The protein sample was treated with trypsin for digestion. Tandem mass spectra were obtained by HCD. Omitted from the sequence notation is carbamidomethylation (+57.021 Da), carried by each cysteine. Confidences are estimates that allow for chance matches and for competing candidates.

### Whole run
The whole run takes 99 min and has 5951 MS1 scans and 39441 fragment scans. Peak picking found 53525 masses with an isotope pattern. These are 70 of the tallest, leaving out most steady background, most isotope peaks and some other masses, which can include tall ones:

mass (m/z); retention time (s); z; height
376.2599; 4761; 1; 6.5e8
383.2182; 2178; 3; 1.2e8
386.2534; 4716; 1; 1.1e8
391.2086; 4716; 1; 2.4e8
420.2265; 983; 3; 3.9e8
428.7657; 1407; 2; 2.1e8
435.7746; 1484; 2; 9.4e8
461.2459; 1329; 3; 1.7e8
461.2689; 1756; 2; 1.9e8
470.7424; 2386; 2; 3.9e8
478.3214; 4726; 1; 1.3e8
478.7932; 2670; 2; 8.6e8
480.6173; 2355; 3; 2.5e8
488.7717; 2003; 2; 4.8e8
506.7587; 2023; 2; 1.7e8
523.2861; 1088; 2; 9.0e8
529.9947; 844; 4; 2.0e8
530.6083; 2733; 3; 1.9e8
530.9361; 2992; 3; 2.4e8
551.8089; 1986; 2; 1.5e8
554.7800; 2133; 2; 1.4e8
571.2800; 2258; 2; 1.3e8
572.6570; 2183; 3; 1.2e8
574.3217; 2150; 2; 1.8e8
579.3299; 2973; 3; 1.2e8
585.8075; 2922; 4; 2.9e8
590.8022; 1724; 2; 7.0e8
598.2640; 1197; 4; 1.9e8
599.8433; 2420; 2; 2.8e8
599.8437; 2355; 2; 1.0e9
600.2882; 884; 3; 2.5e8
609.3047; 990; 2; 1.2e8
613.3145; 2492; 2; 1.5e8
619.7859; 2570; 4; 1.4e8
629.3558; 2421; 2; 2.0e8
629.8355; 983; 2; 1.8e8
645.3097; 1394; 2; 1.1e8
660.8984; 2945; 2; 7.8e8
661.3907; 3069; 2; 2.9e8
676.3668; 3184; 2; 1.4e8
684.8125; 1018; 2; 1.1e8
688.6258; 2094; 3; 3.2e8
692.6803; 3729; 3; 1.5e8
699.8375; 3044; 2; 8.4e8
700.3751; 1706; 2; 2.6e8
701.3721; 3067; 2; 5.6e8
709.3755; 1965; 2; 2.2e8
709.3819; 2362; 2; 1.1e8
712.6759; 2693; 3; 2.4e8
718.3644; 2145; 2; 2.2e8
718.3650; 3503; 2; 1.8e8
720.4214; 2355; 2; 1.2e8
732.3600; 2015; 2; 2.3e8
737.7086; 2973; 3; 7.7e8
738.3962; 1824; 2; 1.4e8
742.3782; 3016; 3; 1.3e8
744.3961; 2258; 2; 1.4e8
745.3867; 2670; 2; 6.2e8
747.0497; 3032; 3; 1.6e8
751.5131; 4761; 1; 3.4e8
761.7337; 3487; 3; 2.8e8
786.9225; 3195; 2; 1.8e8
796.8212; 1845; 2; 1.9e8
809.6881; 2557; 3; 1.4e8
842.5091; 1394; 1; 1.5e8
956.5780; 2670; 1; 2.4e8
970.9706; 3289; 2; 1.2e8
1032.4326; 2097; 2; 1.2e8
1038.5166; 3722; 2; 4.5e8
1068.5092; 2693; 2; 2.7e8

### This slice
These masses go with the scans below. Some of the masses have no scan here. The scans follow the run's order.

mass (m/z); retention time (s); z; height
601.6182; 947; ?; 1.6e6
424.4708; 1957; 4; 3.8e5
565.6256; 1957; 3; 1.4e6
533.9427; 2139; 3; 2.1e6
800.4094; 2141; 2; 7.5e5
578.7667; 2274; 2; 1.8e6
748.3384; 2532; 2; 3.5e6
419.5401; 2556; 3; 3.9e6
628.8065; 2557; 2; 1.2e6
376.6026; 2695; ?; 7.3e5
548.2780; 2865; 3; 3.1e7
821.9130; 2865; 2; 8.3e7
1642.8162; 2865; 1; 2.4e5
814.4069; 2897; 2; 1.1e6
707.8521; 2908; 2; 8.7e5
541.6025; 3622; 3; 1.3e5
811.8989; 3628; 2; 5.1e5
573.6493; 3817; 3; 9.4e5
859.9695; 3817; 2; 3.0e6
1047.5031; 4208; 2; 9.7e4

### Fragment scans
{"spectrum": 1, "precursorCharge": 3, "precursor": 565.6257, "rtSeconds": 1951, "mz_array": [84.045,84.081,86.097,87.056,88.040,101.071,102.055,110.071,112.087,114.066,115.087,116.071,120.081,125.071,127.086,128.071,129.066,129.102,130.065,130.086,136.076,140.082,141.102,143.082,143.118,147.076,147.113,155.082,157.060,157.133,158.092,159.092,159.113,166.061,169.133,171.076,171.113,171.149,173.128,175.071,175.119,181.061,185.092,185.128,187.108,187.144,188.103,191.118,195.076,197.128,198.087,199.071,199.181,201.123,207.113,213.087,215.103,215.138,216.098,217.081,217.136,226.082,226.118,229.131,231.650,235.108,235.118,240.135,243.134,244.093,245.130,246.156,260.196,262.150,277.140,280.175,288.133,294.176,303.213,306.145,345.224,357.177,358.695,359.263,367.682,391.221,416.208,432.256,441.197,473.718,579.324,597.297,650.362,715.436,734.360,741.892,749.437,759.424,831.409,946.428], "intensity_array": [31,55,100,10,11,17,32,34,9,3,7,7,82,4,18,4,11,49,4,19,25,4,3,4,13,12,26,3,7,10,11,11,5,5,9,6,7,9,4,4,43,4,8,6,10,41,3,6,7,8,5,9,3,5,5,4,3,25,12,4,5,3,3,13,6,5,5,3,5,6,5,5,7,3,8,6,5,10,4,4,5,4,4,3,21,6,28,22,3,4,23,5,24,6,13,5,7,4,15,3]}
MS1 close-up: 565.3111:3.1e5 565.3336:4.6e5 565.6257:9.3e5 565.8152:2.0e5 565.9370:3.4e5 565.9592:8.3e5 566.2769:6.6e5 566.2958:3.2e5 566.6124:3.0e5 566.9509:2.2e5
Assigned peaks: 175.119: y1 +R | 246.156: y2 +A | 345.224: y3 +V | 432.256: y4 +S | 579.324: y5 +F | 650.362: y6 +A | 741.892: y13(2+) | 213.087: b2 +DP | 831.409: b7 | 416.208: b7(2+) | 946.428: b8 +D | 473.718: b8(2+) | 158.092: y1-NH3 | 229.131: y2-NH3 | 195.076: b2-H2O | 88.040: a1 | 185.092: a2 | 288.133: int(AFS-H2O) | 306.145: int(AFS) | 391.221: int(PHR) | 441.197: int(PVED) | 84.045: imm(E-H2O) | 102.055: imm(E) | 110.071: imm(H) | 112.087: imm(R-NH3) | 120.081: imm(F)
Interpretation: DPHRPVEDVAFSVAR
Confidence: 0.99

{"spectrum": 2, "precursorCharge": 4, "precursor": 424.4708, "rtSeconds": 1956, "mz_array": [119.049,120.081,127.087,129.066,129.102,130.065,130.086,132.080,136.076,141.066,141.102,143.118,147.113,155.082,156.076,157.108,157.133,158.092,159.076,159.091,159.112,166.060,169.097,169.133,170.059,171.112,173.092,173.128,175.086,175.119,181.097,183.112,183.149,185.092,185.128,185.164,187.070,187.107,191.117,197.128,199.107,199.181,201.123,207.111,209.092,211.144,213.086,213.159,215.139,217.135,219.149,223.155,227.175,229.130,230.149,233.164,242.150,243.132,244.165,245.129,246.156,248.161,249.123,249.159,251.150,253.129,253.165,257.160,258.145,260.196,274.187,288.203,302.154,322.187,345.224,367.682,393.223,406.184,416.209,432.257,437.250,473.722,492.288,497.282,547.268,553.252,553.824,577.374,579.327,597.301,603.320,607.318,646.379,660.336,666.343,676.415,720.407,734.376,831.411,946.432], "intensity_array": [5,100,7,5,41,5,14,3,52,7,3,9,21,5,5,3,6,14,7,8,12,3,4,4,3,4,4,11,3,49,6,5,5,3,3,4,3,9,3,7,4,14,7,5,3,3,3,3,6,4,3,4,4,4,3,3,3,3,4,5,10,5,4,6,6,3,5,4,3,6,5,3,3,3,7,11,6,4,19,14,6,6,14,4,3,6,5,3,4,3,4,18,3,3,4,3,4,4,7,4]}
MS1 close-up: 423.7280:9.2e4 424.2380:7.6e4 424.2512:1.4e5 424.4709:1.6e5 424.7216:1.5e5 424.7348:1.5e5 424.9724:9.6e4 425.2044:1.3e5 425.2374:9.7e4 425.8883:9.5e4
The same neutral mass as scan 1, at another charge and at about the same time. The peaks in common include scan 1's b7(2+), b8, b8(2+), y1, y2, y3, y4 and y5.
Assigned peaks: 175.119: y1 +R | 246.156: y2 +A | 345.224: y3 +V | 432.257: y4 +S | 579.327: y5 +F | 213.086: b2 +DP | 302.154: b5(2+) +HRP | 831.411: b7 +VE | 416.209: b7(2+) | 946.432: b8 +D | 473.722: b8(2+) | 157.108: y1-H2O | 158.092: y1-NH3 | 229.130: y2-NH3 | 185.092: a2 | 258.145: int(SVA) | 120.081: imm(F)
Interpretation: DPHRPVEDVAFSVAR
Confidence: 0.99

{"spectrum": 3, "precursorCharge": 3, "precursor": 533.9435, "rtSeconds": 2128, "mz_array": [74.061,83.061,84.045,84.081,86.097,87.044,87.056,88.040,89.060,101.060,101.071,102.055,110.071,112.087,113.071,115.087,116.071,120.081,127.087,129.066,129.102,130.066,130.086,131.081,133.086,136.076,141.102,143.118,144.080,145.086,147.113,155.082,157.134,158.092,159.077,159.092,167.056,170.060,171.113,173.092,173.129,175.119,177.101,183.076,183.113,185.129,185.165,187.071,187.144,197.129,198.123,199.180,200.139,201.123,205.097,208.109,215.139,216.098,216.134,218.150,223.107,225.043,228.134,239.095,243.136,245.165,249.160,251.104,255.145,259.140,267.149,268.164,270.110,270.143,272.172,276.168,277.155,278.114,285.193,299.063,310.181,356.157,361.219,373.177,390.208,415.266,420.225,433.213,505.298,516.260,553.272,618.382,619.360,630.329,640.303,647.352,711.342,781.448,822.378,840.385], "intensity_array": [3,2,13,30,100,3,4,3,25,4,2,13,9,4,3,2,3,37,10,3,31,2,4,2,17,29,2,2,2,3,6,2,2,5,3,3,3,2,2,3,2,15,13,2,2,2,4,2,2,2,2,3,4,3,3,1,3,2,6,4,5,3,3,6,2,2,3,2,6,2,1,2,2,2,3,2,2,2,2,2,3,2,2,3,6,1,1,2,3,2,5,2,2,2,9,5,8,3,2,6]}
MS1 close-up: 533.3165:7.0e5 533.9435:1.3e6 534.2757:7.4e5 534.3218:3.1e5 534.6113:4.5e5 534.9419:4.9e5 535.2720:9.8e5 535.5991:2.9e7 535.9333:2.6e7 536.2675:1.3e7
Assigned peaks: 175.119: y1 +R | 276.168: y2 +T | 390.208: y3 +N | 553.272: y4 +Y | 640.303: y5 +S | 711.342: y6 +A | 840.385: y7 +E | 205.097: b2 +GF | 420.225: b4 +SK | 647.352: b6 +NI | 158.092: y1-NH3 | 259.140: y2-NH3 | 822.378: y7-H2O | 516.260: b5-H2O | 630.329: b6-NH3 | 177.101: a2 | 619.360: a6 | 131.081: int(AS-CO) | 159.077: int(AS) | 198.123: int(SK-H2O) | 200.139: int(NI-CO) | 215.139: int(LE-CO) | 216.098: int(NT) | 216.134: int(SK) | 223.107: int(SY-CO) | 228.134: int(NI) | 243.136: int(LE) | 251.104: int(SY) | 278.114: int(YN) | 74.061: imm(T) | 84.045: imm(E-H2O) | 84.081: imm(K-NH3) | 86.097: imm(L/I) | 87.056: imm(N) | 102.055: imm(E) | 112.087: imm(R-NH3) | 120.081: imm(F) | 136.076: imm(Y)
Interpretation: GFSKNILEASYNTR
Confidence: 0.99

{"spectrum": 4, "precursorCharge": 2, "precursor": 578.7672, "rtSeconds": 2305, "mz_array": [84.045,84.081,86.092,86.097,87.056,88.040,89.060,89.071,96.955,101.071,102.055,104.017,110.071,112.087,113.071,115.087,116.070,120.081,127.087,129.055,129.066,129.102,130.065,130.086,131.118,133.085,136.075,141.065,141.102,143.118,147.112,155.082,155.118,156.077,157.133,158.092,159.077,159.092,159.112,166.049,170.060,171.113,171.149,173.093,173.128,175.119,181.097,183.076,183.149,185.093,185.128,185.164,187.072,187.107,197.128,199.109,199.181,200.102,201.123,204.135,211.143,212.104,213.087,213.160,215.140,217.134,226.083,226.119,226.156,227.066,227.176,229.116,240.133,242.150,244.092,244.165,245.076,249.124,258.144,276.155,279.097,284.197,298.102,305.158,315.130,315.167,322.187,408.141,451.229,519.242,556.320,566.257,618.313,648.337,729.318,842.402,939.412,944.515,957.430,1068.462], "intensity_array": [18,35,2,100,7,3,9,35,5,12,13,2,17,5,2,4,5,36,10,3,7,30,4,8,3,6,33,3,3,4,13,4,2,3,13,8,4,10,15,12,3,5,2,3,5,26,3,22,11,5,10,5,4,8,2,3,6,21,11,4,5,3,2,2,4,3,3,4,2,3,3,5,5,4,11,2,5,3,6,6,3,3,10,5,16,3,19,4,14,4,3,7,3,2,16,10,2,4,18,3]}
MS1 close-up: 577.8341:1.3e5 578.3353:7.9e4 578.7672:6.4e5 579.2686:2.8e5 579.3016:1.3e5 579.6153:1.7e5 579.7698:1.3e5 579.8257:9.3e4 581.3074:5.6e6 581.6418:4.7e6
Assigned peaks: 175.119: y1 +R | 322.187: y2 +F | 451.229: y3 +E | 566.257: y4 +D | 729.318: y5 +Y | 842.402: y6 +I | 957.430: y7 +D | 200.102: b2 +AQ | 315.130: b3 +D | 158.092: y1-NH3 | 305.158: y2-NH3 | 939.412: y7-H2O | 1068.462: y8-NH3 | 183.076: b2-NH3 | 298.102: b3-NH3 | 201.123: int(DI-CO) | 227.066: int(DE-H2O) | 229.116: int(DI) | 244.092: int(QD) | 245.076: int(DE) | 279.097: int(YD) | 408.141: int(YDE) | 84.045: imm(E-H2O) | 86.097: imm(L/I) | 88.040: imm(D) | 101.071: imm(Q) | 102.055: imm(E) | 112.087: imm(R-NH3) | 120.081: imm(F) | 136.075: imm(Y)
Interpretation: AQDIYDEFR
Confidence: 0.99

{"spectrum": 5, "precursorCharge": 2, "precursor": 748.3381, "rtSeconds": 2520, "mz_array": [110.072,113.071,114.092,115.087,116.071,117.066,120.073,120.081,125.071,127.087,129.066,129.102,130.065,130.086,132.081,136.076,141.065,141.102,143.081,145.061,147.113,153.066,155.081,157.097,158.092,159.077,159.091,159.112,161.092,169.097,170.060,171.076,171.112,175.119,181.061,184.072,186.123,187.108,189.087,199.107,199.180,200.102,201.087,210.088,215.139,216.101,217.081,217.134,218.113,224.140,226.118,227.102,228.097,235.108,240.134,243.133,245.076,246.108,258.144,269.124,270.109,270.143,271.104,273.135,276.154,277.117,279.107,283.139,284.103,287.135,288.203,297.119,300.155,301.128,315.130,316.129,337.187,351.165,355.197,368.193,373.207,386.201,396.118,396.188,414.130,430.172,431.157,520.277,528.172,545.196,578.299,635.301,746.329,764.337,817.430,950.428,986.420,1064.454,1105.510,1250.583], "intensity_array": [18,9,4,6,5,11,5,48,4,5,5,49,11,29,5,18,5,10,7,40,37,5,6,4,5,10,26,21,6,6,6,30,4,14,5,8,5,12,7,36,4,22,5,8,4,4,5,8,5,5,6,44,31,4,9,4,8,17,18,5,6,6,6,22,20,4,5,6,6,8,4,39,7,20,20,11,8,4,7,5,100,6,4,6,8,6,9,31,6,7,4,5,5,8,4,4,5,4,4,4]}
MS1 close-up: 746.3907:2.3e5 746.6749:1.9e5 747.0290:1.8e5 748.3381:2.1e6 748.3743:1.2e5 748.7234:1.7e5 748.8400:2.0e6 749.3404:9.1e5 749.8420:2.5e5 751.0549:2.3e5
Assigned peaks: 147.113: y1 +K | 276.154: y2 +E | 373.207: y3 +P | 520.277: y4 +F | 635.301: y5 +D | 764.337: y6 +E | 950.428: y7 +W | 1064.454: y8 +N | 1250.583: y10 +SV | 145.061: b2 +SG | 246.108: b3 +T | 129.102: y1-H2O | 130.086: y1-NH3 | 258.144: y2-H2O | 355.197: y3-H2O | 746.329: y6-H2O | 228.097: b3-H2O | 315.130: b4-H2O | 117.066: a2 | 218.113: a3 | 430.172: int(NWE) | 431.157: int(WED) | 545.196: int(NWED) | 120.081: imm(F) | 159.091: imm(W)
Interpretation: SGTSVNWEDFPEK
Confidence: 0.99

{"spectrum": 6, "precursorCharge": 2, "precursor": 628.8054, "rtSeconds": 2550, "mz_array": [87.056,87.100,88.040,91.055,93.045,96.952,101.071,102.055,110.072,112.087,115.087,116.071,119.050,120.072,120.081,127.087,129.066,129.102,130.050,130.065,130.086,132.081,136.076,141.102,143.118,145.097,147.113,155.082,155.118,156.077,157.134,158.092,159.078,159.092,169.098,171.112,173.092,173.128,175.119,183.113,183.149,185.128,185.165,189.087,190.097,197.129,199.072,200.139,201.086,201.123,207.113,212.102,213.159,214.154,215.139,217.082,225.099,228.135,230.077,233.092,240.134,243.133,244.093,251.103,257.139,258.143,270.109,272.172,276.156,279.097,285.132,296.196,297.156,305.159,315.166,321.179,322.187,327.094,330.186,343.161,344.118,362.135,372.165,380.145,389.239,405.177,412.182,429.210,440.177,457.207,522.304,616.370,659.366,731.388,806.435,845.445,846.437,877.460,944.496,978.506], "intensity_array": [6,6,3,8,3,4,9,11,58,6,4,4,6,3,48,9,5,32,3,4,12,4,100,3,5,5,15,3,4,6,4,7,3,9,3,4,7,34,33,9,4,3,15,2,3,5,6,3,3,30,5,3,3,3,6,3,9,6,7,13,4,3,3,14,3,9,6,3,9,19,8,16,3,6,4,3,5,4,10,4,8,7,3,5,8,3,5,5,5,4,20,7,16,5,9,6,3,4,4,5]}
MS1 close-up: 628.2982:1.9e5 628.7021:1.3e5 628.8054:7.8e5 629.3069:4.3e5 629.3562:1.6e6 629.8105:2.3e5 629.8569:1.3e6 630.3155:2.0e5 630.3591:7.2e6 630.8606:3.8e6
Assigned peaks: 175.119: y1 +R | 322.187: y2 +F | 522.304: y4 +SL | 659.366: y5 +H | 330.186: y5(2+) | 806.435: y6 +F | 877.460: y7 +A | 978.506: y8 +T | 279.097: b2 +YD | 380.145: b3 +T | 158.092: y1-NH3 | 305.159: y2-NH3 | 321.179: y5-H2O(2+) | 362.135: b3-H2O | 251.103: a2 | 145.097: int(TA-CO) | 155.082: int(TA-H2O) | 173.092: int(TA) | 173.128: int(SL-CO) | 183.113: int(SL-H2O) | 189.087: int(DT-CO) | 199.072: int(DT-H2O) | 201.123: int(SL) | 217.082: int(DT) | 225.099: int(HS) | 257.139: int(FH-CO) | 285.132: int(FH) | 372.165: int(FHS) | 88.040: imm(D) | 110.072: imm(H) | 112.087: imm(R-NH3) | 120.081: imm(F) | 136.076: imm(Y)
Interpretation: YDTAFHSLFR
Confidence: 0.99

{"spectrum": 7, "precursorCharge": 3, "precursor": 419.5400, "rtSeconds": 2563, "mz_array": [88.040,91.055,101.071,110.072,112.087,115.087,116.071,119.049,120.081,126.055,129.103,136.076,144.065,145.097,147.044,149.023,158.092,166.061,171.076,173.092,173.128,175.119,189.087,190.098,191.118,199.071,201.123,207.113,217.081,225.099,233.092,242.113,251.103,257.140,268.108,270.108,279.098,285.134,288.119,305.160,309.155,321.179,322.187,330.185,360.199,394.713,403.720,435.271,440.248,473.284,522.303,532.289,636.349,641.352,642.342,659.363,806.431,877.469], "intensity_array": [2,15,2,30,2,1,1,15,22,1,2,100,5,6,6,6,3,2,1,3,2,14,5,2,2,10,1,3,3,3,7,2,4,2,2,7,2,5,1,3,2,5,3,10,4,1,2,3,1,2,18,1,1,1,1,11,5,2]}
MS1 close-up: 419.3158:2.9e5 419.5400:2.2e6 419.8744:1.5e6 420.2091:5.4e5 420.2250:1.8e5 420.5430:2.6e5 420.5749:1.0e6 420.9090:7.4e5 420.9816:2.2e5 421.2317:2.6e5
Same neutral mass as scan 6, in a different charge state and at about the same time. Recurring here: scan 6's b2, y1, y2, y4, y5, y5(2+), y6 and y7.
Assigned peaks: 175.119: y1 +R | 322.187: y2 +F | 435.271: y3 +L | 522.303: y4 +S | 659.363: y5 +H | 330.185: y5(2+) | 806.431: y6 +F | 403.720: y6(2+) | 877.469: y7 +A | 279.098: b2 +YD | 158.092: y1-NH3 | 305.160: y2-NH3 | 641.352: y5-H2O | 642.342: y5-NH3 | 321.179: y5-H2O(2+) | 394.713: y6-H2O(2+) | 251.103: a2 | 145.097: int(TA-CO) | 173.092: int(TA) | 173.128: int(SL-CO) | 189.087: int(DT-CO) | 199.071: int(DT-H2O) | 201.123: int(SL) | 217.081: int(DT) | 225.099: int(HS) | 257.140: int(FH-CO) | 270.108: int(DTA-H2O) | 285.134: int(FH) | 288.119: int(DTA) | 88.040: imm(D) | 110.072: imm(H) | 112.087: imm(R-NH3) | 120.081: imm(F) | 136.076: imm(Y)
Interpretation: YDTAFHSLFR
Confidence: 0.99

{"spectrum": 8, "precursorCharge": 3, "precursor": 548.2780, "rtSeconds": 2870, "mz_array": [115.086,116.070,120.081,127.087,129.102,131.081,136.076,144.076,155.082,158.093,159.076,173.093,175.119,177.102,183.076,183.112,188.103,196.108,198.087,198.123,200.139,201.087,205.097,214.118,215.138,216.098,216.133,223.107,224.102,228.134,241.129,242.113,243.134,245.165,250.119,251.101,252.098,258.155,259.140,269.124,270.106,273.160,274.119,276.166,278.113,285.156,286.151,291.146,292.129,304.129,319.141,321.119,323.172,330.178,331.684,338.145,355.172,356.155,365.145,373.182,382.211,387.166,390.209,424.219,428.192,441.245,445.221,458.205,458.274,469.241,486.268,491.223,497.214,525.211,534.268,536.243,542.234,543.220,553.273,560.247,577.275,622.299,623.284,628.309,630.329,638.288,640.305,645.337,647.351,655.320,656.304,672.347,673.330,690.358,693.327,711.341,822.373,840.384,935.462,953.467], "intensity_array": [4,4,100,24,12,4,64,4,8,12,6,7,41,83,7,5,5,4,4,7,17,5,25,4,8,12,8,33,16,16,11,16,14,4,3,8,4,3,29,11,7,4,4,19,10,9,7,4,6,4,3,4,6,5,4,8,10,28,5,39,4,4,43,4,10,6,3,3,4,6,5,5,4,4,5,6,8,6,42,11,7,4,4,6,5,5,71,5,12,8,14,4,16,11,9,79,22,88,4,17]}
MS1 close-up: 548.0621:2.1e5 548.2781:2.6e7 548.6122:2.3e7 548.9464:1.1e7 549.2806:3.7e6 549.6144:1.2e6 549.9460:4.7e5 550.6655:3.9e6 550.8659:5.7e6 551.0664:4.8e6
Against scan 3, this peptide measures about 43.00 Da heavier. Recurring here: that scan's b2, y1, y2, y3, y4, y5, y6 and y7. Moved by the same mass: that scan's b6 to 690.358.
Assigned peaks: 175.119: y1 +R | 276.166: y2 +T | 390.209: y3 +N | 553.273: y4 +Y | 640.305: y5 +S | 711.341: y6 +A | 840.384: y7 +E | 953.467: y8 +L | 205.097: b2 +GF | 292.129: b3 +S | 577.275: b5 +K(carb)N | 690.358: b6 +I | 158.093: y1-NH3 | 258.155: y2-H2O | 259.140: y2-NH3 | 373.182: y3-NH3 | 536.243: y4-NH3 | 622.299: y5-H2O | 623.284: y5-NH3 | 693.327: y6-H2O | 822.373: y7-H2O | 935.462: y8-H2O | 274.119: b3-H2O | 445.221: b4-H2O | 560.247: b5-NH3 | 672.347: b6-H2O | 673.330: b6-NH3 | 177.102: a2 | 131.081: int(AS-CO) | 159.076: int(AS) | 173.093: int(EA-CO) | 183.076: int(EA-H2O) | 188.103: int(NT-CO) | 198.087: int(NT-H2O) | 200.139: int(NI-CO) | 201.087: int(EA) | 215.138: int(LE-CO) | 216.098: int(NT) | 223.107: int(SY-CO) | 228.134: int(NI) | 243.134: int(LE) | 250.119: int(YN-CO) | 251.101: int(SY) | 278.113: int(YN) | 286.151: int(K(carb)N) | 365.145: int(SYN) | 486.268: int(SK(carb)NI) | 120.081: imm(F) | 136.076: imm(Y)
Interpretation: GFSK(carb)NILEASYNTR
Confidence: 0.90

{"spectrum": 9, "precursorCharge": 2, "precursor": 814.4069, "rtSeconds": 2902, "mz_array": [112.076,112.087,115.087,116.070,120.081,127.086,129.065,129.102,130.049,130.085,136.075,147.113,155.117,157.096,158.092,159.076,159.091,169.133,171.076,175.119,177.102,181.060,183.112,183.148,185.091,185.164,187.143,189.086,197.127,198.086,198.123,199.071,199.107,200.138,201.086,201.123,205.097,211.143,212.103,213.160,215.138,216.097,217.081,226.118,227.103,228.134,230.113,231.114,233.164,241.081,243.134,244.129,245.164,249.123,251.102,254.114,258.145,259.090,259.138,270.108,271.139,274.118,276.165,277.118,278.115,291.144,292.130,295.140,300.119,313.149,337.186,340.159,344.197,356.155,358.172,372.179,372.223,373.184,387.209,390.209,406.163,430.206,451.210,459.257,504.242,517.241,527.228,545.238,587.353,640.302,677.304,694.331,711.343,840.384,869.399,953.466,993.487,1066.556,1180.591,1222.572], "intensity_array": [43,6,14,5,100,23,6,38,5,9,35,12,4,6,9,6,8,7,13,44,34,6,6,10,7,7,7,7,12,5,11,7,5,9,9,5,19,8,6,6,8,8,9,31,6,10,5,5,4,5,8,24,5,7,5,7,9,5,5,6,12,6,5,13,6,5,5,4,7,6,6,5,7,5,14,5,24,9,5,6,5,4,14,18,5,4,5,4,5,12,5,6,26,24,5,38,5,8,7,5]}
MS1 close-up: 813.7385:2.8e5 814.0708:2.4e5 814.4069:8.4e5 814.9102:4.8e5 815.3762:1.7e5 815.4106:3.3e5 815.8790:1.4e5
Against scan 3, the neutral mass is about 27.99 Da heavier. The peaks in common include that scan's b2, y1, y2, y3, y5, y6 and y7.
Assigned peaks: 175.119: y1 +R | 276.165: y2 +T | 390.209: y3 +N | 640.302: y5 +SY | 711.343: y6 +A | 840.384: y7 +E | 953.466: y8 +L | 1066.556: y9 +I | 1180.591: y10 +N | 205.097: b2 +GF | 292.130: b3 +S | 158.092: y1-NH3 | 259.138: y2-NH3 | 373.184: y3-NH3 | 274.118: b3-H2O | 430.206: b4-H2O | 545.238: b5-NH3 | 177.102: a2 | 340.159: int(SK(fo)N-H2O) | 358.172: int(SK(fo)N) | 112.087: imm(R-NH3) | 120.081: imm(F) | 136.075: imm(Y)
Interpretation: GFSK(fo)NILEASYNTR
Confidence: 0.90

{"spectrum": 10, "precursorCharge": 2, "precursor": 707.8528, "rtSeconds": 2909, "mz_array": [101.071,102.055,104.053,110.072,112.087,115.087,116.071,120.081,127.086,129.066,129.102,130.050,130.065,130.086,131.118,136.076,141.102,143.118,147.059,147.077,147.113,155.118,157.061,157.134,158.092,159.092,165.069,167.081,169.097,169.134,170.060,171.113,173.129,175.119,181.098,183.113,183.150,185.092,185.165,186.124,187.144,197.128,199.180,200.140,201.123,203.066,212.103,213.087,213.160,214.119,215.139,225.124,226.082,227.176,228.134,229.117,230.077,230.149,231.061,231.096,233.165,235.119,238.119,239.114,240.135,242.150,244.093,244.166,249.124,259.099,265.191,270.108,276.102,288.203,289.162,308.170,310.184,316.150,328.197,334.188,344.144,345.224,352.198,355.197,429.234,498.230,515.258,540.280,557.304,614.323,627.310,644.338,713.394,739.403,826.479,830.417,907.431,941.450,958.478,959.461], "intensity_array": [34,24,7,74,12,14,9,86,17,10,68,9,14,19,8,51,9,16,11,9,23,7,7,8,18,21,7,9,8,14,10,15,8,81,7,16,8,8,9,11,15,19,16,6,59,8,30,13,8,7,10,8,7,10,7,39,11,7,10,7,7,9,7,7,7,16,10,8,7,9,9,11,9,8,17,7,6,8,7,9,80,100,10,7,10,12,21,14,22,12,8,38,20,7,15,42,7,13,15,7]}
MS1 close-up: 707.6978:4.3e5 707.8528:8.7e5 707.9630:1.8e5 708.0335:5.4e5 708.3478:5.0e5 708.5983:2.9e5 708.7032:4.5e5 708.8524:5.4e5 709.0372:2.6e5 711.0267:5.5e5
Assigned peaks: 175.119: y1 +R | 288.203: y2 +I | 345.224: y3 +G | 557.304: y5 +PD | 644.338: y6 +S | 830.417: y7 +W | 958.478: y8 +Q | 229.117: b2 +ID | 344.144: b3 +D | 158.092: y1-NH3 | 328.197: y3-NH3 | 540.280: y5-NH3 | 627.310: y6-NH3 | 941.450: y8-NH3 | 201.123: a2 | 316.150: a3 | 270.108: int(PDG) | 515.258: int(LQWS) | 101.071: imm(Q) | 112.087: imm(R-NH3) | 159.092: imm(W)
Interpretation: IDDLQWSPDGIR
Confidence: 0.50
Alternative assignments: IDDLQWSPDGLR (prob. 0.50)

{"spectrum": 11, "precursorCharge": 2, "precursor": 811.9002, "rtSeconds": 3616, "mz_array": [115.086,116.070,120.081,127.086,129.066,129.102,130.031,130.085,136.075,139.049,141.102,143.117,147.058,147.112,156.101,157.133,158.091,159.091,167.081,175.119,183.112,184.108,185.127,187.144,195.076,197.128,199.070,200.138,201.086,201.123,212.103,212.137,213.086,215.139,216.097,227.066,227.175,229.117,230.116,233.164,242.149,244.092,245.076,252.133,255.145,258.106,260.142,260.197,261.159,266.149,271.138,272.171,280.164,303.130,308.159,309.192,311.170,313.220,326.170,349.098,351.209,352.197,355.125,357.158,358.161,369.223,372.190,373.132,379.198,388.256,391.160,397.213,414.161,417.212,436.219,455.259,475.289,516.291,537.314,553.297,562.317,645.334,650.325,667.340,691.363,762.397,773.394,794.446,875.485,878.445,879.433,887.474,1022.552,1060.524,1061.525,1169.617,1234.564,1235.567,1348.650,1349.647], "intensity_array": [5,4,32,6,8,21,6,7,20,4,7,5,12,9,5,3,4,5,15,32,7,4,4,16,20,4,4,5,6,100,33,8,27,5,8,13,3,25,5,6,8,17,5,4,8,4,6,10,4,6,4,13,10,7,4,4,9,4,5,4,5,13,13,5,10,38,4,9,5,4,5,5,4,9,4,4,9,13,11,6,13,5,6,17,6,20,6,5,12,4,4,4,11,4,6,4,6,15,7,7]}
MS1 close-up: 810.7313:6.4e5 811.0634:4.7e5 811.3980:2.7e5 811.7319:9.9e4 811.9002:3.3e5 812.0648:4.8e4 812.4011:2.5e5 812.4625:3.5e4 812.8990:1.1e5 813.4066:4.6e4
Assigned peaks: 147.112: y1 +K | 260.197: y2 +L | 388.256: y3 +Q | 475.289: y4 +S | 562.317: y5 +S | 691.363: y6 +E | 762.397: y7 +A | 875.485: y8 +L | 1022.552: y9 +F | 229.117: b2 +DI | 358.161: b3 +E | 129.102: y1-H2O | 130.085: y1-NH3 | 201.123: a2 | 303.130: int(SSQ) | 391.160: int(DQF) | 120.081: imm(F)
Interpretation: DIEDQFLAESSQLK
Confidence: 0.99

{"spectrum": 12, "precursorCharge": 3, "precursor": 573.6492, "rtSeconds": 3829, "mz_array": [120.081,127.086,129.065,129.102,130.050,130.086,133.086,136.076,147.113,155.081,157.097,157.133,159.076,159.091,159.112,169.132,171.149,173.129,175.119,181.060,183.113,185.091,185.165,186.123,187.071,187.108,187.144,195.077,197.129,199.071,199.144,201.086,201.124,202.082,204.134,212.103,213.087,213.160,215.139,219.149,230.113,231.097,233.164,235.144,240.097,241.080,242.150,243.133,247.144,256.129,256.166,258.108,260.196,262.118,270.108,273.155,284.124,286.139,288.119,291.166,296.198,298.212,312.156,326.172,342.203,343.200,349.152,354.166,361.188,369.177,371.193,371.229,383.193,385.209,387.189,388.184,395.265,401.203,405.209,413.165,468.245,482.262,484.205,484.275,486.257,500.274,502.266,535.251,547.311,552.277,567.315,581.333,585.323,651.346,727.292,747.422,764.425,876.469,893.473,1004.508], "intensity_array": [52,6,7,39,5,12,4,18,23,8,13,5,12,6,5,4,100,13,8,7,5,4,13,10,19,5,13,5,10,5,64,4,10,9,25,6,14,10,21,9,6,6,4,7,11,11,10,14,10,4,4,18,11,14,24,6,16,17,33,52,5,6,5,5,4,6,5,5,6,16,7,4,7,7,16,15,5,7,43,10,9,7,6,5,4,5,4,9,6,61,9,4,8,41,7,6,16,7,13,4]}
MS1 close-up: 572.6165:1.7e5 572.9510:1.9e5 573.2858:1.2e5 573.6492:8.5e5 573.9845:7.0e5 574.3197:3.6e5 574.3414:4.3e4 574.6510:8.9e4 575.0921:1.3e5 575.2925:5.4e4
Assigned peaks: 147.113: y1 +K | 204.134: y2 +G | 291.166: y3 +S | 405.209: y4 +N | 552.277: y5 +F | 651.346: y6 +V | 764.425: y7 +I | 893.473: y8 +E | 199.144: b2 +VV | 298.212: b3 +V | 484.275: b5 +GE | 585.323: b6 +T | 129.102: y1-H2O | 130.086: y1-NH3 | 186.123: y2-H2O | 187.108: y2-NH3 | 273.155: y3-H2O | 388.184: y4-NH3 | 535.251: y5-NH3 | 1004.508: y9-NH3 | 502.266: y9-H2O(2+) | 567.315: b6-H2O | 171.149: a2 | 157.097: int(VG) | 159.076: int(GE-CO) | 185.165: int(IV-CO) | 187.071: int(GE) | 187.144: int(TL-CO) | 197.129: int(TL-H2O) | 202.082: int(NS) | 213.087: int(ET-H2O) | 213.160: int(IV) | 215.139: int(TL) | 219.149: int(VF-CO) | 230.113: int(QE-CO) | 231.097: int(ET) | 240.097: int(QE-H2O) | 242.150: int(LQ) | 243.133: int(EI) | 247.144: int(VF) | 256.166: int(VVG) | 258.108: int(QE) | 262.118: int(FN) | 270.108: int(GET-H2O) | 286.139: int(VGE) | 288.119: int(GET) | 342.203: int(EIV) | 343.200: int(TLQ) | 349.152: int(FNS) | 361.188: int(VFN) | 371.193: int(LQE) | 385.209: int(VVGE) | 387.189: int(VGET) | 401.203: int(GETL) | 120.081: imm(F)
Interpretation: VVVGETLQEIVFNSGK
Confidence: 0.99
Probably co-isolated: QDPGEEAIESLSAELK [z=3] - 260.196: y2 | 547.311: y5 | 727.292: b7 | 747.422: y7 | 876.469: y8

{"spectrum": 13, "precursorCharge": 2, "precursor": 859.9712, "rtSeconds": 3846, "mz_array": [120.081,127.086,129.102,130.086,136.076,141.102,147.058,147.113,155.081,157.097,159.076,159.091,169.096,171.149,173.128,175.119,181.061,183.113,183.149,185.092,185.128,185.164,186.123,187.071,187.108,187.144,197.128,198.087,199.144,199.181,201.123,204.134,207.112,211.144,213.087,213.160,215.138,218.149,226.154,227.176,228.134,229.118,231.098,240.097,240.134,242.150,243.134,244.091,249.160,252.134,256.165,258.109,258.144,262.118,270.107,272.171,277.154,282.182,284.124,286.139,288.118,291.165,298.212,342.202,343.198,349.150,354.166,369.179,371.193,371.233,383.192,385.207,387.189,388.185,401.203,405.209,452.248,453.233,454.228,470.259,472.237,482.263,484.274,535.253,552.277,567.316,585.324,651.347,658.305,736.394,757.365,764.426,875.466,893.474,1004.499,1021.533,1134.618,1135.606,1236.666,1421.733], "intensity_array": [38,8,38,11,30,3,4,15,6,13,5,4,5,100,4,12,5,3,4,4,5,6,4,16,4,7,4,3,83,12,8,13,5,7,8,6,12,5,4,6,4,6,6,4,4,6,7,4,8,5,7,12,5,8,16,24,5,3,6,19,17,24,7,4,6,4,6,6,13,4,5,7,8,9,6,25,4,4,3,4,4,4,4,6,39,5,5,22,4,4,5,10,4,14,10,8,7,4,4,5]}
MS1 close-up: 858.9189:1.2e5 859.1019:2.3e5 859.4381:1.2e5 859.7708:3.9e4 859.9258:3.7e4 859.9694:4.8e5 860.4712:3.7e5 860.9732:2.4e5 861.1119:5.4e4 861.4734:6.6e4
The same neutral mass as scan 12, in a different charge state and at about the same time. Shared peaks include scan 12's y1, y2, y3, y4, y5, y6, y7 and y8.
Assigned peaks: 147.113: y1 +K | 204.134: y2 +G | 291.165: y3 +S | 405.209: y4 +N | 552.277: y5 +F | 651.347: y6 +V | 764.426: y7 +I | 893.474: y8 +E | 1021.533: y9 +Q | 1134.618: y10 +L | 1421.733: y13 +GET | 199.144: b2 +VV | 298.212: b3 +V | 484.274: b5 +GE | 585.324: b6 +T | 129.102: y1-H2O | 130.086: y1-NH3 | 186.123: y2-H2O | 187.108: y2-NH3 | 388.185: y4-NH3 | 535.253: y5-NH3 | 875.466: y8-H2O | 1004.499: y9-NH3 | 567.316: b6-H2O | 171.149: a2 | 157.097: int(VG) | 159.076: int(GE-CO) | 185.164: int(IV-CO) | 187.071: int(GE) | 187.144: int(TL-CO) | 197.128: int(TL-H2O) | 213.087: int(ET-H2O) | 213.160: int(IV) | 215.138: int(TL) | 231.098: int(ET) | 240.097: int(QE-H2O) | 242.150: int(LQ) | 243.134: int(EI) | 256.165: int(VVG) | 258.109: int(QE) | 262.118: int(FN) | 270.107: int(GET-H2O) | 286.139: int(VGE) | 288.118: int(GET) | 342.202: int(EIV) | 343.198: int(TLQ) | 349.150: int(FNS) | 371.193: int(LQE) | 385.207: int(VVGE) | 387.189: int(VGET) | 401.203: int(GETL) | 470.259: int(QEIV) | 472.237: int(ETLQ) | 120.081: imm(F)
Interpretation: VVVGETLQEIVFNSGK
Confidence: 0.99

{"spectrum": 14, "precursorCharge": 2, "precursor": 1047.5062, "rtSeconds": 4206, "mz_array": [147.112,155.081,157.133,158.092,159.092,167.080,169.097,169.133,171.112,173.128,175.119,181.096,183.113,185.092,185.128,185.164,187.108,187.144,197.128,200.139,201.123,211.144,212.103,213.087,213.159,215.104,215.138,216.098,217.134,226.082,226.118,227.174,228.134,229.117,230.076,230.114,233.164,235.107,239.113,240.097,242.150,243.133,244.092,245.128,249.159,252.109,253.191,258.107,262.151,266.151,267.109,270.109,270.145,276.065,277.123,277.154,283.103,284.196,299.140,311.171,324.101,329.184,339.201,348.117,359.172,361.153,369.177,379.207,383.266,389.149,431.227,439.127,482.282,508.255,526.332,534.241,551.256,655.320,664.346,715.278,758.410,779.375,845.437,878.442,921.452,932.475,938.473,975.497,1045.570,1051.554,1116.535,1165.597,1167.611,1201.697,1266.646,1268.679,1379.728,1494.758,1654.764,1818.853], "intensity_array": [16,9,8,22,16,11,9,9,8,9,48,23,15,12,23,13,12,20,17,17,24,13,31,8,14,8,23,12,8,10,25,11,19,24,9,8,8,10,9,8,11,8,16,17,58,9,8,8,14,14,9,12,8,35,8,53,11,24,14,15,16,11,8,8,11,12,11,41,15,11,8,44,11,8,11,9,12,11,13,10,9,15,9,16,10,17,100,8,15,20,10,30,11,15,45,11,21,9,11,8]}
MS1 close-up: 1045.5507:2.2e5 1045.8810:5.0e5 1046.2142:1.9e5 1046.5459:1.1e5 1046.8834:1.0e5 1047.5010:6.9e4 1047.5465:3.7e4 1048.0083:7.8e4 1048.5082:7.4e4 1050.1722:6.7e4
Assigned peaks: 175.119: y1 +R | 379.207: y3 +GF | 508.255: y4 +E | 655.320: y5 +F | 938.473: y8 +PSV | 1051.554: y9 +L | 1165.597: y10 +N | 1266.646: y11 +T | 1379.728: y12 +I | 1494.758: y13 +D | 277.154: b2 +LY | 715.278: b5 +YCD | 158.092: y1-NH3 | 921.452: y8-NH3 | 249.159: a2 | 311.171: int(ITN-H2O) | 329.184: int(ITN) | 389.149: int(CDI) | 431.227: int(PSVF) | 439.127: int(YCD)
Interpretation: LYYCDITNLPSVFEGFR
Confidence: 0.99

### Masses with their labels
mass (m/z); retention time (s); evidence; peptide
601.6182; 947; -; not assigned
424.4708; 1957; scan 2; DPHRPVEDVAFSVAR
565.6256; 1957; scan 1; DPHRPVEDVAFSVAR
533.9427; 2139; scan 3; GFSKNILEASYNTR
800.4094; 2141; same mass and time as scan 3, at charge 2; GFSKNILEASYNTR
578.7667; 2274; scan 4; AQDIYDEFR
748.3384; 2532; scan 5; SGTSVNWEDFPEK
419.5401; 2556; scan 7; YDTAFHSLFR
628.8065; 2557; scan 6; YDTAFHSLFR
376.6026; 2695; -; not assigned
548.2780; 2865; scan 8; GFSK(carb)NILEASYNTR
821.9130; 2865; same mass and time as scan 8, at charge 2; GFSK(carb)NILEASYNTR
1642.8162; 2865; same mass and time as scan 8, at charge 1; GFSK(carb)NILEASYNTR
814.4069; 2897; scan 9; GFSK(fo)NILEASYNTR
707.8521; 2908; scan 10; IDDLQWSPDGIR (I or L uncertain)
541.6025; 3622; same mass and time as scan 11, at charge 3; DIEDQFLAESSQLK
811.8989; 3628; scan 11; DIEDQFLAESSQLK
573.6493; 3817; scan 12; VVVGETLQEIVFNSGK
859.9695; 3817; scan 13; VVVGETLQEIVFNSGK
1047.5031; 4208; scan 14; LYYCDITNLPSVFEGFR